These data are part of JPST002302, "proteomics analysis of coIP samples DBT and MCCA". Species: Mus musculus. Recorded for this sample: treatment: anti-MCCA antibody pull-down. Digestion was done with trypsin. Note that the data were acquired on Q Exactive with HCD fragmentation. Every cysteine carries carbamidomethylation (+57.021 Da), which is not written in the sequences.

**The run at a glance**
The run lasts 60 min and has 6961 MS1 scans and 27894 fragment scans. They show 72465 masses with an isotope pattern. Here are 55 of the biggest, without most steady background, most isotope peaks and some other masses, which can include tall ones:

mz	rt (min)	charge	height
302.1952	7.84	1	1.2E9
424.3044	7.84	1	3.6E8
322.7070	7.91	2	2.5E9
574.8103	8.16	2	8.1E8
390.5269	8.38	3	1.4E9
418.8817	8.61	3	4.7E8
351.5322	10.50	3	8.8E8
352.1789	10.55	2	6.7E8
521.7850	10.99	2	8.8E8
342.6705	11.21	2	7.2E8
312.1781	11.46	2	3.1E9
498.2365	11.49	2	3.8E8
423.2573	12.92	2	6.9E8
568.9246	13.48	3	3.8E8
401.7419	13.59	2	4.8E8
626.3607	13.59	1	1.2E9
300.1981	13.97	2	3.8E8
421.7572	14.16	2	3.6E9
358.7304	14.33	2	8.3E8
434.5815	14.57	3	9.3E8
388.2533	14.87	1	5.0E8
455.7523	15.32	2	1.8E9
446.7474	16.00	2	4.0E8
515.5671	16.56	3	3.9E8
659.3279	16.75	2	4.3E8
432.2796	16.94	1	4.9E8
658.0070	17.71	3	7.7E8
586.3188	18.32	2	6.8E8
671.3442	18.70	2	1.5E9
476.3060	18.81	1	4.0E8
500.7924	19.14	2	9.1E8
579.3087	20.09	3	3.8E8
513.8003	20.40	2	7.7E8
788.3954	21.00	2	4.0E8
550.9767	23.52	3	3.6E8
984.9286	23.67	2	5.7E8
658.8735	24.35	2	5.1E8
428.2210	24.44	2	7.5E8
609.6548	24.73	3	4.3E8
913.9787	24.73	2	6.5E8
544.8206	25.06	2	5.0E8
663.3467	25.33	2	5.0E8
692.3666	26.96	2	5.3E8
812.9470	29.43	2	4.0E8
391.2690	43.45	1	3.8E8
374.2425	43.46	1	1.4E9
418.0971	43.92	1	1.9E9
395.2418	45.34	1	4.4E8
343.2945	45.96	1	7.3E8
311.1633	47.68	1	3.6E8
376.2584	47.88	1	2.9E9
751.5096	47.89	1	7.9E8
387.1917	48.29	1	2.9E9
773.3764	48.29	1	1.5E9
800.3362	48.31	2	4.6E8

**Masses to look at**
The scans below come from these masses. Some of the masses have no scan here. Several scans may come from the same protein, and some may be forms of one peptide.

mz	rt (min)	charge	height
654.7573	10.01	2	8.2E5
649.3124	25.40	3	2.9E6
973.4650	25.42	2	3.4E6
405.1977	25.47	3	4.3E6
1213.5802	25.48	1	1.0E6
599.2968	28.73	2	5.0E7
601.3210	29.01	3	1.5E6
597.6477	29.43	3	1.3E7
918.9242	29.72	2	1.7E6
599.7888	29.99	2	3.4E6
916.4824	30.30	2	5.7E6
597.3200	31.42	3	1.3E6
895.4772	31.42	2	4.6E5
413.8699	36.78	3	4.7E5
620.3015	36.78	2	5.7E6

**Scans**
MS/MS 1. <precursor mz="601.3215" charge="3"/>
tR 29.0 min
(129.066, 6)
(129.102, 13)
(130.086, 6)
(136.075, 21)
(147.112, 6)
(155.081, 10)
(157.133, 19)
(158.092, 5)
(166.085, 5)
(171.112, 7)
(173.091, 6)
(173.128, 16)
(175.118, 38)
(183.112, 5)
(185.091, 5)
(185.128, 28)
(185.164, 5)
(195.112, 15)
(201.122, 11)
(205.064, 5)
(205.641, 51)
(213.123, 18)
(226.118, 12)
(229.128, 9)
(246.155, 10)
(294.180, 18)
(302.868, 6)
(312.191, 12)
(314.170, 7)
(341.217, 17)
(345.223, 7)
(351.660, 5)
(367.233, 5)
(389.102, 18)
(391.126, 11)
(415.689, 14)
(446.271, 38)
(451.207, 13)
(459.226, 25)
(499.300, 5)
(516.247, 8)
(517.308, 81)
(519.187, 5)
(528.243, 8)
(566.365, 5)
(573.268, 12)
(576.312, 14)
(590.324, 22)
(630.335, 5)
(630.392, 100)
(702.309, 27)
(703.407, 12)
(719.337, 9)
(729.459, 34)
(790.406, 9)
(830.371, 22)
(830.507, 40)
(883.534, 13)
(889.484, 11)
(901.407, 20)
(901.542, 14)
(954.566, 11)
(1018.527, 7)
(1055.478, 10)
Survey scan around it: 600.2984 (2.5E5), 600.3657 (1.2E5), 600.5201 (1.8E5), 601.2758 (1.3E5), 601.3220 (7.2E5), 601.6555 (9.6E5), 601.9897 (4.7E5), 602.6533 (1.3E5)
Assignment: no reliable match

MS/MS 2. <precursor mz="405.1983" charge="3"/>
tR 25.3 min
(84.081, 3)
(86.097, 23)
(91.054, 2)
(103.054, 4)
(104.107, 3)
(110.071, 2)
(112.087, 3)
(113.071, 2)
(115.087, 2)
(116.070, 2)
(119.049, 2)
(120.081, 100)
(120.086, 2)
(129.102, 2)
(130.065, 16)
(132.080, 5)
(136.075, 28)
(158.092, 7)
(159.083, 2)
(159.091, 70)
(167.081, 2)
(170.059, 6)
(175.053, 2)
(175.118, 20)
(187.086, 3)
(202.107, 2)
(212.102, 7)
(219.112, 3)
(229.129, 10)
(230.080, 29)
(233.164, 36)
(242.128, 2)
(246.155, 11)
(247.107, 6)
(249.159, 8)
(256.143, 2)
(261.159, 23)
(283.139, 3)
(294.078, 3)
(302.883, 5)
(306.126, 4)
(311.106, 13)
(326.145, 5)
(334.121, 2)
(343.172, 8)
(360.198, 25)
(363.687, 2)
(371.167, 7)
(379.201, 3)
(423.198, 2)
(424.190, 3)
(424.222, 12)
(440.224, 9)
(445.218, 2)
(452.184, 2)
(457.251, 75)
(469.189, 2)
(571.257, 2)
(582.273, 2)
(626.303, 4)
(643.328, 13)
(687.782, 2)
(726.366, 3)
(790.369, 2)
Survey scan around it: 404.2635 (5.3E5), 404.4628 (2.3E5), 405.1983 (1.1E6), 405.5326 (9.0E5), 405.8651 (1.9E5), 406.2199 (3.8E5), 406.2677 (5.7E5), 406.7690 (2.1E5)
Assignment: FLYM[Oxidation]WPNAR
Estimated confidence: 0.99
Other candidates: none found
Fragment matches: immonium F 120.081 | y4 457.251 | immonium W 159.091 | a2 233.164 | immonium Y 136.075 | y3 360.198 | immonium L/I 86.097 | b2 261.159 | y1 175.118 | y5 643.328 | internal YM[Oxidation] 311.106 | b3 424.222 | y2 246.155 | y4 2+ 229.129 | y4-NH3 440.224 | y3-NH3 343.172 | internal PN 212.102 | y1-NH3 158.092 | internal M[Oxidation]W-CO 306.126 | y5-NH3 626.303 | y6-CH4SO 726.366 | internal PNA 283.139 | immonium R-NH3 112.087 | internal LYM[Oxidation] 424.190 | internal M[Oxidation]W 334.121 | y6 790.369 | b4 571.257

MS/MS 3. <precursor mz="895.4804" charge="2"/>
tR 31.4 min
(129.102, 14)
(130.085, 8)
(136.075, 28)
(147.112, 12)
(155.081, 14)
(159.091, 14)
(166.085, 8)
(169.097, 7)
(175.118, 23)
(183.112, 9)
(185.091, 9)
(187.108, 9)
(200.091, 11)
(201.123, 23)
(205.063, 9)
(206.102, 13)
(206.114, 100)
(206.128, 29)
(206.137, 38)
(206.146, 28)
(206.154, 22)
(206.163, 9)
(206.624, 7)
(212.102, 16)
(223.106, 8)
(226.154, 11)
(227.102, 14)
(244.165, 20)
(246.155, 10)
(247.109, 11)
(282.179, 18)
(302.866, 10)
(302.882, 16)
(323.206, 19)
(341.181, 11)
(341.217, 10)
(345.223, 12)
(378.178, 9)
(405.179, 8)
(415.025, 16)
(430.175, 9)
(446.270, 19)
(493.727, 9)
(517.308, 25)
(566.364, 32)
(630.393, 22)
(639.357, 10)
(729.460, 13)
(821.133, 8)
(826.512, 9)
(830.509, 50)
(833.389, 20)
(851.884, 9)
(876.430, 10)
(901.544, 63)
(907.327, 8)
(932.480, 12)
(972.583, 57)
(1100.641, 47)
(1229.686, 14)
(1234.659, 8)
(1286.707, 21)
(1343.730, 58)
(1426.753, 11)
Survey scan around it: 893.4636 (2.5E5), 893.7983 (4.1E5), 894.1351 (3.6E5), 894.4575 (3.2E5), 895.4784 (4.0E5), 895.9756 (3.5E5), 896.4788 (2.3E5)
Assignment: ISVM[Oxidation]GGEQAATVLATVAR
Estimated confidence: 0.99
Other candidates: none found
Fragment matches: y9 901.544 | y14 1343.730 | y10 972.583 | y8 830.509 | y11 1100.641 | y5 517.308 | y1 175.118 | b2 201.123 | y6 630.393 | y13 1286.707 | y4 446.270 | b3-H2O 282.179 | y12 1229.686 | y7 729.460 | y3 345.223 | y15-CH4SO 1426.753 | internal VM[Oxidation] 247.109 | y2 246.155 | b2-H2O 183.112 | internal SV 187.108 | internal M[Oxidation]G 205.063 | internal SV-H2O 169.097

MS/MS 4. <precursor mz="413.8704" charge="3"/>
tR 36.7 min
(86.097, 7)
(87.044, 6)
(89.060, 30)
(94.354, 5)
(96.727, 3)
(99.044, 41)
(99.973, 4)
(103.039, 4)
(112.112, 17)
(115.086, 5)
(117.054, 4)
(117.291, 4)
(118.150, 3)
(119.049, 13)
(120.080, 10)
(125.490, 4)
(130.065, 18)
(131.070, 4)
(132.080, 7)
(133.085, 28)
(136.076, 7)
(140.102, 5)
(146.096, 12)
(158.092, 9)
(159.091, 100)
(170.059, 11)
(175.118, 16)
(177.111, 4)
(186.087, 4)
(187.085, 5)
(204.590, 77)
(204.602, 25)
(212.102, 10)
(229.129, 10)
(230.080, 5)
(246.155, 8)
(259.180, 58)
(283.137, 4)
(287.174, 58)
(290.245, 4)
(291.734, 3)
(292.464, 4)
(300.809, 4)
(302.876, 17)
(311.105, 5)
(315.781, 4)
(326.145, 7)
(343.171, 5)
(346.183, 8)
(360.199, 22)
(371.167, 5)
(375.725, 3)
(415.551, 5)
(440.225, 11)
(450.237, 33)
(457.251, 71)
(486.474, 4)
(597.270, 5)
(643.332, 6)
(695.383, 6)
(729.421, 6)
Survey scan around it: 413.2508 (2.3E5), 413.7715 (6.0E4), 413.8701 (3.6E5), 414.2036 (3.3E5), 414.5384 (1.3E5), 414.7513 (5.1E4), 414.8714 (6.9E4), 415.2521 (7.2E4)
Relative to scan 2, this peptide measures about 26.02 Da heavier. The peaks in common include scan 2's y1, y2, y3, y4, y4 2+ and y5. Moved by the same mass: scan 2's b2 to 287.174, b3 to 450.237, b4 to 597.270.
Assignment: [Delta:H(2)C(2)]-FLYM[Oxidation]WPNAR
Estimated confidence: 0.85
Other candidates: other (prob. 0.15)
Fragment matches: immonium W 159.091 | y4 457.251 | b2 287.174 | a2 259.180 | b3 450.237 | y3 360.199 | y1 175.118 | a1 146.096 | y4-NH3 440.225 | immonium F 120.080 | y4 2+ 229.129 | internal PN 212.102 | y1-NH3 158.092 | y2 246.155 | immonium L/I 86.097 | immonium Y 136.076 | y5 643.332 | internal YM[Oxidation] 311.105 | y3-NH3 343.171 | b4 597.270 | internal NA 186.087 | internal PNA 283.137

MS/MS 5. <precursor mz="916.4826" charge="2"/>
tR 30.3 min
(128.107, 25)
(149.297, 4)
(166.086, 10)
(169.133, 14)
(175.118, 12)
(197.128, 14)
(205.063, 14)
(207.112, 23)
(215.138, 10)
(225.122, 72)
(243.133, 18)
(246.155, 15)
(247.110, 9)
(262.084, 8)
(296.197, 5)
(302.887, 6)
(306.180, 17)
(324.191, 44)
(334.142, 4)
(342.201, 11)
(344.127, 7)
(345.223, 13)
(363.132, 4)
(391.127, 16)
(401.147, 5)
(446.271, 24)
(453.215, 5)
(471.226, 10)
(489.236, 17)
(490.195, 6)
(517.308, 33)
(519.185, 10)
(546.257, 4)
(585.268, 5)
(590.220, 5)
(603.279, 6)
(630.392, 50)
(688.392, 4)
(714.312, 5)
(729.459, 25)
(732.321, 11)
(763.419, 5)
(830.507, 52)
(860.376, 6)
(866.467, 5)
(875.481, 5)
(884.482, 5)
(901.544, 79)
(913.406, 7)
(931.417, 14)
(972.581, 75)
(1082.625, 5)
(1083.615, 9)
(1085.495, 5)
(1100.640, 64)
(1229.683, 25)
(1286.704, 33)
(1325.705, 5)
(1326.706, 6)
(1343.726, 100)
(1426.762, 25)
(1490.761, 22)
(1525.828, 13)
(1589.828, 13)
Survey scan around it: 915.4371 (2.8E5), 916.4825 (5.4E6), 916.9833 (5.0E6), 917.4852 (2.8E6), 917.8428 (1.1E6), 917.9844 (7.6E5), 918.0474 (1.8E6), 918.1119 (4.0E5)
Assignment: [Acetyl]-ISVM[Oxidation]GGEQAATVLATVAR
Estimated confidence: 0.35
Other candidates: other (prob. 0.65)
Fragment matches: y14 1343.726 | y9 901.544 | y10 972.581 | b2-H2O 225.122 | y11 1100.640 | y8 830.507 | y6 630.392 | b3-H2O 324.191 | y5 517.308 | y13 1286.704 | y7 729.459 | a1 128.107 | y15-CH4SO 1426.762 | y12 1229.683 | y4 446.271 | y15 1490.761 | b2 243.133 | b4 489.236 | internal M[Oxidation]GGE 391.127 | y2 246.155 | b9 931.417 | internal M[Oxidation]G 205.063 | y16-CH4SO 1525.828 | y16 1589.828 | y3 345.223 | y1 175.118 | b3 342.201 | b7 732.321 | b4-H2O 471.226 | a2 215.138 | internal VM[Oxidation] 247.110 | y11-NH3 1083.615 | internal M[Oxidation]GG 262.084 | b9-H2O 913.406 | y14-NH3 1326.706 | b8 860.376 | b6 603.279 | y14-H2O 1325.705 | b6-H2O 585.268 | b7-H2O 714.312 | precursor-CH4SO 2+ 884.482 | b11-H2O 1085.495 | y11-H2O 1082.625 | b5 546.257 | internal SVM[Oxidation] 334.142

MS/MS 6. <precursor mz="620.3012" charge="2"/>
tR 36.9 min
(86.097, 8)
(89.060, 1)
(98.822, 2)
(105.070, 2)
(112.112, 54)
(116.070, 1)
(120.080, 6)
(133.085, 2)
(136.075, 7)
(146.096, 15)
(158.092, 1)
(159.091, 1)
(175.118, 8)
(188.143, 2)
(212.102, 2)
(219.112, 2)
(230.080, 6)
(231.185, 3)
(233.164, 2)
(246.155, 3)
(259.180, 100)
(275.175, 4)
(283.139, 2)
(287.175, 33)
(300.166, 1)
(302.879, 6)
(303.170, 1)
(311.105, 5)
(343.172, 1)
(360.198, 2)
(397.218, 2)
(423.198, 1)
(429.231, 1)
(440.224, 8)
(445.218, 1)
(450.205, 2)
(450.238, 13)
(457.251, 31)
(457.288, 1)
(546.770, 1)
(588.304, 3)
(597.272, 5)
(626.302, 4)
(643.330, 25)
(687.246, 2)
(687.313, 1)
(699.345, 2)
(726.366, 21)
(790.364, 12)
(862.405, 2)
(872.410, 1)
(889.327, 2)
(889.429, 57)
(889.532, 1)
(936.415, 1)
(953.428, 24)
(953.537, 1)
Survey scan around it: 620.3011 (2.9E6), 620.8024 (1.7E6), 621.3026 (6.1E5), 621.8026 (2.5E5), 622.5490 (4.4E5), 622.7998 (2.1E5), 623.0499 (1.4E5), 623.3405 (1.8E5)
The same neutral mass as scan 4, at another charge and at about the same time. Recurring here: that scan's b2, b3, b4, y1, y2, y3, y4 and y5.
Assignment: [Delta:H(2)C(2)]-FLYM[Oxidation]WPNAR
Estimated confidence: 0.85
Other candidates: other (prob. 0.15)
Fragment matches: a2 259.180 | y7-CH4SO 889.429 | b2 287.175 | y4 457.251 | y5 643.330 | y7 953.428 | y6-CH4SO 726.366 | a1 146.096 | b3 450.238 | y6 790.364 | y4-NH3 440.224 | immonium L/I 86.097 | y1 175.118 | immonium Y 136.075 | immonium F 120.080 | internal YM[Oxidation] 311.105 | b4 597.272 | y5-NH3 626.302 | precursor-CH4SO 2+ 588.304 | y2 246.155 | y3 360.198 | internal PN 212.102 | internal PNA 283.139 | y3-NH3 343.172 | y1-NH3 158.092 | immonium W 159.091

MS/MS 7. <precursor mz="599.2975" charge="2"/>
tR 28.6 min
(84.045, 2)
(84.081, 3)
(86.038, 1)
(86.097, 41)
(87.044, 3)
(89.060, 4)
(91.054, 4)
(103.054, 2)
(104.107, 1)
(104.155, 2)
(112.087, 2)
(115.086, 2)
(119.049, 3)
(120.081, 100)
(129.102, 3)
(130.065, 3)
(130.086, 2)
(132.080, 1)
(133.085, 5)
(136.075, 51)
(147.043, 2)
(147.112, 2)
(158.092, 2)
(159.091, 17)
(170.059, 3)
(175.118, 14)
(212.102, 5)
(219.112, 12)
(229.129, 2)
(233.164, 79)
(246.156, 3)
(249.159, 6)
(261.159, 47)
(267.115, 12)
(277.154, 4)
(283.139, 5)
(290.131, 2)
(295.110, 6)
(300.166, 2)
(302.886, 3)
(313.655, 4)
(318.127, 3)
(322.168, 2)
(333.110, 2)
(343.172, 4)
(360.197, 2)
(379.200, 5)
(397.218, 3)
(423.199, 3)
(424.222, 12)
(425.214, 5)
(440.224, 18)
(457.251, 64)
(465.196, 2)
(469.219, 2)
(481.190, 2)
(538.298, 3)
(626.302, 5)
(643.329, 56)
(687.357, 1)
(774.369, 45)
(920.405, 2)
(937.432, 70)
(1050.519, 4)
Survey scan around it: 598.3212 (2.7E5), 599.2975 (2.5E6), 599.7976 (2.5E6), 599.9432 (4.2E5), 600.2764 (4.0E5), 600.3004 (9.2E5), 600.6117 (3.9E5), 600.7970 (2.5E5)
Compared with scan 2, this peptide measures about 15.99 Da lighter. The peaks in common include that scan's b2, b3, y1, y2, y3, y4, y4 2+ and y5. Moved by the same mass: that scan's y6 to 774.369.
Assignment: FLYMWPNAR
Estimated confidence: 0.99
Other candidates: none found
Fragment matches: immonium F 120.081 | a2 233.164 | y7 937.432 | y4 457.251 | y5 643.329 | immonium Y 136.075 | b2 261.159 | y6 774.369 | immonium L/I 86.097 | y4-NH3 440.224 | immonium W 159.091 | y1 175.118 | internal YM-CO 267.115 | b3 424.222 | internal YM 295.110 | internal LY-CO 249.159 | internal PN 212.102 | internal PNA 283.139 | y5-NH3 626.302 | y8 1050.519 | internal LY 277.154 | y3-NH3 343.172 | y5-NH3 2+ 313.655 | internal MW 318.127 | y2 246.156 | internal MW-CO 290.131 | internal YMW 481.190 | y5 2+ 322.168 | y4 2+ 229.129 | y1-NH3 158.092 | y3 360.197 | y7-NH3 920.405 | immonium R-NH3 112.087 | y7 2+ 469.219

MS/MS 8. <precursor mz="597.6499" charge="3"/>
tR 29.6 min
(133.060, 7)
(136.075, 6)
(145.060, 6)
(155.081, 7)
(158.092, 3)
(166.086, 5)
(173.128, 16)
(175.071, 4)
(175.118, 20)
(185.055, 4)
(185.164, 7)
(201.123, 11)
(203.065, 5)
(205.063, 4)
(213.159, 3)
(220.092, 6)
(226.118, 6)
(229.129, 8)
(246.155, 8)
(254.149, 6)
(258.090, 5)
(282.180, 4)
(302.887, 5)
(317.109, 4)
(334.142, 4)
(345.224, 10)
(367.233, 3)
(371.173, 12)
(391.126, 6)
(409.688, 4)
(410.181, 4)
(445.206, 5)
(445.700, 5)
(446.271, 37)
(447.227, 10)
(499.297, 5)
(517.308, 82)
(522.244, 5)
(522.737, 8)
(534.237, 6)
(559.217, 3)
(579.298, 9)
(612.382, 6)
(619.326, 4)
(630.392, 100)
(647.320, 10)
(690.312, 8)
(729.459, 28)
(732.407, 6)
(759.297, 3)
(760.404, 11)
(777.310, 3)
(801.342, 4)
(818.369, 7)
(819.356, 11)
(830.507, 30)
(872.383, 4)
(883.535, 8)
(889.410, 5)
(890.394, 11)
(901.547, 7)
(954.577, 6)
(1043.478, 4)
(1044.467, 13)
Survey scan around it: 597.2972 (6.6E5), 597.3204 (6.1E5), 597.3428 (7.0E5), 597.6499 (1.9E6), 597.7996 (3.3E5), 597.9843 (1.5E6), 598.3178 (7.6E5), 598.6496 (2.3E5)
Assignment: ISVM[Oxidation]GGEQAATVLATVAR selected as M+1
Estimated confidence: 0.55
Other candidates: ISVM[Oxidation]GGEQ[Deamidated]AATVLATVAR (prob. 0.35)
Fragment matches (best match): y6 630.392 | y5 517.308 | y4 446.271 | y8 830.507 | y7 729.459 | y1 175.118 | a2 173.128 | b11-NH3 1044.467 | b2 201.123 | b4 447.227 | y3 345.224 | y9-H2O 883.535 | y2 246.155 | y2-NH3 229.129 | b7 690.312 | y9 901.547 | internal VL-CO 185.164 | b8 818.369 | y6-H2O 612.382 | y10-H2O 954.577 | internal M[Oxidation]GGE 391.126 | b9 889.410 | y5-H2O 499.297 | b3-H2O 282.180 | internal M[Oxidation]G 205.063 | b11-H2O 1043.478 | b9-NH3 872.383 | b8-NH3 801.342 | internal SVM[Oxidation] 334.142 | internal VL 213.159 | y1-NH3 158.092

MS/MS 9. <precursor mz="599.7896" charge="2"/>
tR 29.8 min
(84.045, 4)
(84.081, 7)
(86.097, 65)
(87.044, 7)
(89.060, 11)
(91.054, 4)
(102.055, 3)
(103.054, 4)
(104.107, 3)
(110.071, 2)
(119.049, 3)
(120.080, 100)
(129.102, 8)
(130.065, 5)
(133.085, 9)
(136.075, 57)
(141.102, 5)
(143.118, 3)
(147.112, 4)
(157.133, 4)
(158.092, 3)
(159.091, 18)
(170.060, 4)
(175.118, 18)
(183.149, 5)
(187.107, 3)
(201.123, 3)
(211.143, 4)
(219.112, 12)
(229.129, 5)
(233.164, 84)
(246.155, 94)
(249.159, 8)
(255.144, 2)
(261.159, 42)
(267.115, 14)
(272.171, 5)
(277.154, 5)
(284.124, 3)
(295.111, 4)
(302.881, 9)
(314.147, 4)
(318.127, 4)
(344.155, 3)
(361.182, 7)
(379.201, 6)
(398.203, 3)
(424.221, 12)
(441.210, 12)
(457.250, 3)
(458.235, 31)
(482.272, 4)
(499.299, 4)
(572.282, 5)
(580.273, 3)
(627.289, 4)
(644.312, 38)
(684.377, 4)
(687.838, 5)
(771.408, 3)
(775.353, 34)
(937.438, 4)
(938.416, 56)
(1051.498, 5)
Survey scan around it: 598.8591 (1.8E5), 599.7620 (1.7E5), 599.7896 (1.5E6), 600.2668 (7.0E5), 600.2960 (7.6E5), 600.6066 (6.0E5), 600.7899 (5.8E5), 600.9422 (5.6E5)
Compared with scan 7, the neutral mass is about 0.98 Da heavier. The peaks in common include that scan's b2, b3, y1 and y2. Shifted by that mass: scan 7's y3 to 361.182, y4 to 458.235, y5 to 644.312, y6 to 775.353, y7 to 938.416.
Assignment: FLYMWPN[Deamidated]AR
Estimated confidence: 0.99
Other candidates: none found
Fragment matches: immonium F 120.080 | y2 246.155 | a2 233.164 | immonium L/I 86.097 | immonium Y 136.075 | y7 938.416 | b2 261.159 | y5 644.312 | y6 775.353 | y4 458.235 | y1 175.118 | immonium W 159.091 | internal YM-CO 267.115 | y4-NH3 441.210 | b3 424.221 | internal LY-CO 249.159 | y3 361.182 | y2-NH3 229.129 | internal LY 277.154 | y8 1051.498 | internal YM 295.111 | y5-NH3 2+ 314.147 | internal MW 318.127 | y5-NH3 627.289 | internal PN[Deamidated]A 284.124 | y3-NH3 344.155 | y1-NH3 158.092

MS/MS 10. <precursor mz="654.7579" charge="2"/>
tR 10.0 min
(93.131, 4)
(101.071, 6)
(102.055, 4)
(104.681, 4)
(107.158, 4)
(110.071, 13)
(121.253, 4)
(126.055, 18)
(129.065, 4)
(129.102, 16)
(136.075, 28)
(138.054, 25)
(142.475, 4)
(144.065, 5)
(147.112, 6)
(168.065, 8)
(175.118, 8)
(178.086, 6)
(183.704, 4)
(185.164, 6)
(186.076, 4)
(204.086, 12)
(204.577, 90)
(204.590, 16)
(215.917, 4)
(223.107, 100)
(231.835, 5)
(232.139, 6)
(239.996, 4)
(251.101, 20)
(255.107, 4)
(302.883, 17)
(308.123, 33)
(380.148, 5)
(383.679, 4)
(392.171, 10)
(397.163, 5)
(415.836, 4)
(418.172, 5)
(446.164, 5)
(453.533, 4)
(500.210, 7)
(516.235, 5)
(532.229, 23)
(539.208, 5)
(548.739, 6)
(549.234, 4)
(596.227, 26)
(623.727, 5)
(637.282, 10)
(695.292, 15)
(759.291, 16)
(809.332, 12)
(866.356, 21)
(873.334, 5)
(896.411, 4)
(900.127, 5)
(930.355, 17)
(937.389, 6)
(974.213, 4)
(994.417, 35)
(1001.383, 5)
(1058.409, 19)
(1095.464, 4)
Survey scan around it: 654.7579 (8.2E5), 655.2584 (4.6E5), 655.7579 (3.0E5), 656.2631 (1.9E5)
Assignment: SYGAGNYGM[Oxidation]CGR
Estimated confidence: 0.99
Other candidates: none found
Fragment matches: a2 223.107 | y10-CH4SO 994.417 | b3 308.123 | immonium Y 136.075 | y5 596.227 | y5-CH4SO 532.229 | y8-CH4SO 866.356 | b2 251.101 | y10 1058.409 | y8 930.355 | y6 759.291 | y6-CH4SO 695.292 | y7-CH4SO 809.332 | y3 392.171 | y1 175.118 | y9-CH4SO 937.389 | y2 232.139 | b5-H2O 418.172 | y7 873.334 | y4 539.208 | y9 1001.383 | y6 2+ 380.148

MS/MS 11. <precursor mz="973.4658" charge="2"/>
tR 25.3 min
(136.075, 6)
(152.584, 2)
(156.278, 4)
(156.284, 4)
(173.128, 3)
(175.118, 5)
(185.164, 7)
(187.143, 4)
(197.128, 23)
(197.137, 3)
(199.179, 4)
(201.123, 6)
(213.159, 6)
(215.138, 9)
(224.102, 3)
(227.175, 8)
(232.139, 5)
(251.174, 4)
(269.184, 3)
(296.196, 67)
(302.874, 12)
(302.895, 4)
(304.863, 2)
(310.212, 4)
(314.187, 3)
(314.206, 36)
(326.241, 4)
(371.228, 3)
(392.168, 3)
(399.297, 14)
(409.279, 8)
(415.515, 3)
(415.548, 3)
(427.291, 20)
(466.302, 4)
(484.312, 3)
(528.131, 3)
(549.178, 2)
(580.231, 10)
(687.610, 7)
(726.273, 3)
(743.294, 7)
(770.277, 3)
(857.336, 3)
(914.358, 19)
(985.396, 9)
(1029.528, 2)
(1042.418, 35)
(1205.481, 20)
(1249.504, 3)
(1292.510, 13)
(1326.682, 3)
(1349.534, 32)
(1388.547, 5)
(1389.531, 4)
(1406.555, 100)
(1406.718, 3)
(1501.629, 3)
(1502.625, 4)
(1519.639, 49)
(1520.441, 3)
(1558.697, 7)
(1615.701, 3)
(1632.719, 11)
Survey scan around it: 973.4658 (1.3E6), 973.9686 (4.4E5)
Relative to scan 10, the neutral mass is about 637.42 Da heavier. The peaks in common include that scan's y1, y2 and y3.
Assignment: ITVIIGGSYGAGNYGMCGR
Estimated confidence: 0.99
Other candidates: none found
Fragment matches: y14 1406.555 | b3-H2O 296.196 | y15 1519.639 | b3 314.206 | y10 1042.418 | y13 1349.534 | b2-H2O 197.128 | y11 1205.481 | b4 427.291 | y8 914.358 | a4 399.297 | y12 1292.510 | y16 1632.719 | y5 580.231 | b2 215.138 | y9 985.396 | internal II 227.175 | b4-H2O 409.279 | internal VI-CO 185.164 | y6 743.294 | internal TV 201.123 | immonium Y 136.075 | internal VI 213.159 | y1 175.118 | y14-H2O 1388.547 | y2 232.139 | internal II-CO 199.179 | y14-NH3 1389.531 | internal VII 326.241 | y15-H2O M+1 1502.625 | a2 187.143 | internal TV-CO 173.128 | y7 857.336 | y3 392.168 | y15-H2O 1501.629 | y6-NH3 726.273 | y16-NH3 1615.701

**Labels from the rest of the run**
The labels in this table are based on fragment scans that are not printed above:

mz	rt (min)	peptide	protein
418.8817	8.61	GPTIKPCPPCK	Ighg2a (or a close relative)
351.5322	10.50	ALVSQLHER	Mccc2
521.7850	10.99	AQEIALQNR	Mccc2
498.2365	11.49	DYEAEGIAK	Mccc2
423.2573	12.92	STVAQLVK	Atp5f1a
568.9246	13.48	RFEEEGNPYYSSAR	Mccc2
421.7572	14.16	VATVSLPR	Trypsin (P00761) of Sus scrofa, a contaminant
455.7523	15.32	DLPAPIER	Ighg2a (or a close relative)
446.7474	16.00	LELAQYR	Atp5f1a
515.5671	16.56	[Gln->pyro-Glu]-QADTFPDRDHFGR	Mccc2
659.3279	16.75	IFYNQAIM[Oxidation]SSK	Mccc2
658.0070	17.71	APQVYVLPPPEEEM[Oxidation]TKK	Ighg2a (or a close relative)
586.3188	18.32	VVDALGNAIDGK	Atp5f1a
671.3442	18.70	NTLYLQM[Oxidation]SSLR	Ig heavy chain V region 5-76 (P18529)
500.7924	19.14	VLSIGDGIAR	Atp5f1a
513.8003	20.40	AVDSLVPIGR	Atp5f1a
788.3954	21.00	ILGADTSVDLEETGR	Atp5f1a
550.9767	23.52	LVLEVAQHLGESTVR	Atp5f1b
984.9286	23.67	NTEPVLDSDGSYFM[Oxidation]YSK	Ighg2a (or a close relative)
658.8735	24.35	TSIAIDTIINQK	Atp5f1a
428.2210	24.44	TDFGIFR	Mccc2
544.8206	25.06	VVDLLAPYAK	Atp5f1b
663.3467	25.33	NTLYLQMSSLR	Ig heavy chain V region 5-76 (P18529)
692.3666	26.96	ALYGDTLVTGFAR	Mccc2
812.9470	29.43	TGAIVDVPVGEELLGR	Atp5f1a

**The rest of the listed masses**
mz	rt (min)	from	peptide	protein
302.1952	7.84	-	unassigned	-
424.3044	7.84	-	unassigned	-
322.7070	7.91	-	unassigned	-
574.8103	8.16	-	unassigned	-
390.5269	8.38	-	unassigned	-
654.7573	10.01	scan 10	SYGAGNYGM[Oxidation]CGR	Mccc2
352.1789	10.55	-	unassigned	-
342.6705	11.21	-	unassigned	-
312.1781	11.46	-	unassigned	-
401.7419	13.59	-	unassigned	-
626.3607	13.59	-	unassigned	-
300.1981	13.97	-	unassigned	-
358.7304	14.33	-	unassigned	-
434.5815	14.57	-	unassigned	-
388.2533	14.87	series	probably a PEG-type polymer or detergent, in a series 44.026 Da apart in neutral mass	-
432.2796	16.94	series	probably a PEG-type polymer or detergent, in a series 44.026 Da apart in neutral mass	-
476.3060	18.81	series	probably a PEG-type polymer or detergent, in a series 44.026 Da apart in neutral mass	-
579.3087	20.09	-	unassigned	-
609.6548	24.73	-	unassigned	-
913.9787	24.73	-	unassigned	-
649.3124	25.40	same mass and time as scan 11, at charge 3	ITVIIGGSYGAGNYGMCGR	Mccc2
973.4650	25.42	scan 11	ITVIIGGSYGAGNYGMCGR	Mccc2
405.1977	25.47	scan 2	FLYM[Oxidation]WPNAR	Mccc2
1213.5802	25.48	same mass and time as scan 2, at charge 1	FLYM[Oxidation]WPNAR	Mccc2
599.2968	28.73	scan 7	FLYMWPNAR	Mccc2
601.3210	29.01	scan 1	unassigned	-
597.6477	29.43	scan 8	ISVM[Oxidation]GGEQAATVLATVAR selected as M+1 (uncertain)	Mccc2
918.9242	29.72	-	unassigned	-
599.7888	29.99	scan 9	FLYMWPN[Deamidated]AR	Mccc2
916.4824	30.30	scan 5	[Acetyl]-ISVM[Oxidation]GGEQAATVLATVAR (only a guess)	Mccc2, if the peptide is right
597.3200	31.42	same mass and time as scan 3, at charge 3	ISVM[Oxidation]GGEQAATVLATVAR	Mccc2
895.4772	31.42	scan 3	ISVM[Oxidation]GGEQAATVLATVAR	Mccc2
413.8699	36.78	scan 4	[Delta:H(2)C(2)]-FLYM[Oxidation]WPNAR	Mccc2
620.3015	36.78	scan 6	[Delta:H(2)C(2)]-FLYM[Oxidation]WPNAR	Mccc2
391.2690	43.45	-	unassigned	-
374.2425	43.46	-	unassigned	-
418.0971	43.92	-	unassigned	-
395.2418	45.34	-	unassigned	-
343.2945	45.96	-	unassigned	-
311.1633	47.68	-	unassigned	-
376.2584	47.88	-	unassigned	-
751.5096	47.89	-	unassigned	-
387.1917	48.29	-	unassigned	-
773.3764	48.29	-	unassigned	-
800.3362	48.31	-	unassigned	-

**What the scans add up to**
- Scans 2, 3, 4, 6, 7, 8, 9, 10 and 11: 4 peptides of Methylcrotonoyl-CoA carboxylase beta chain, mitochondrial (Mccc2, Q3ULD5). These scans cover residues 437-455 and 461-487 of its 563 residues. Scan 5 may belong here too.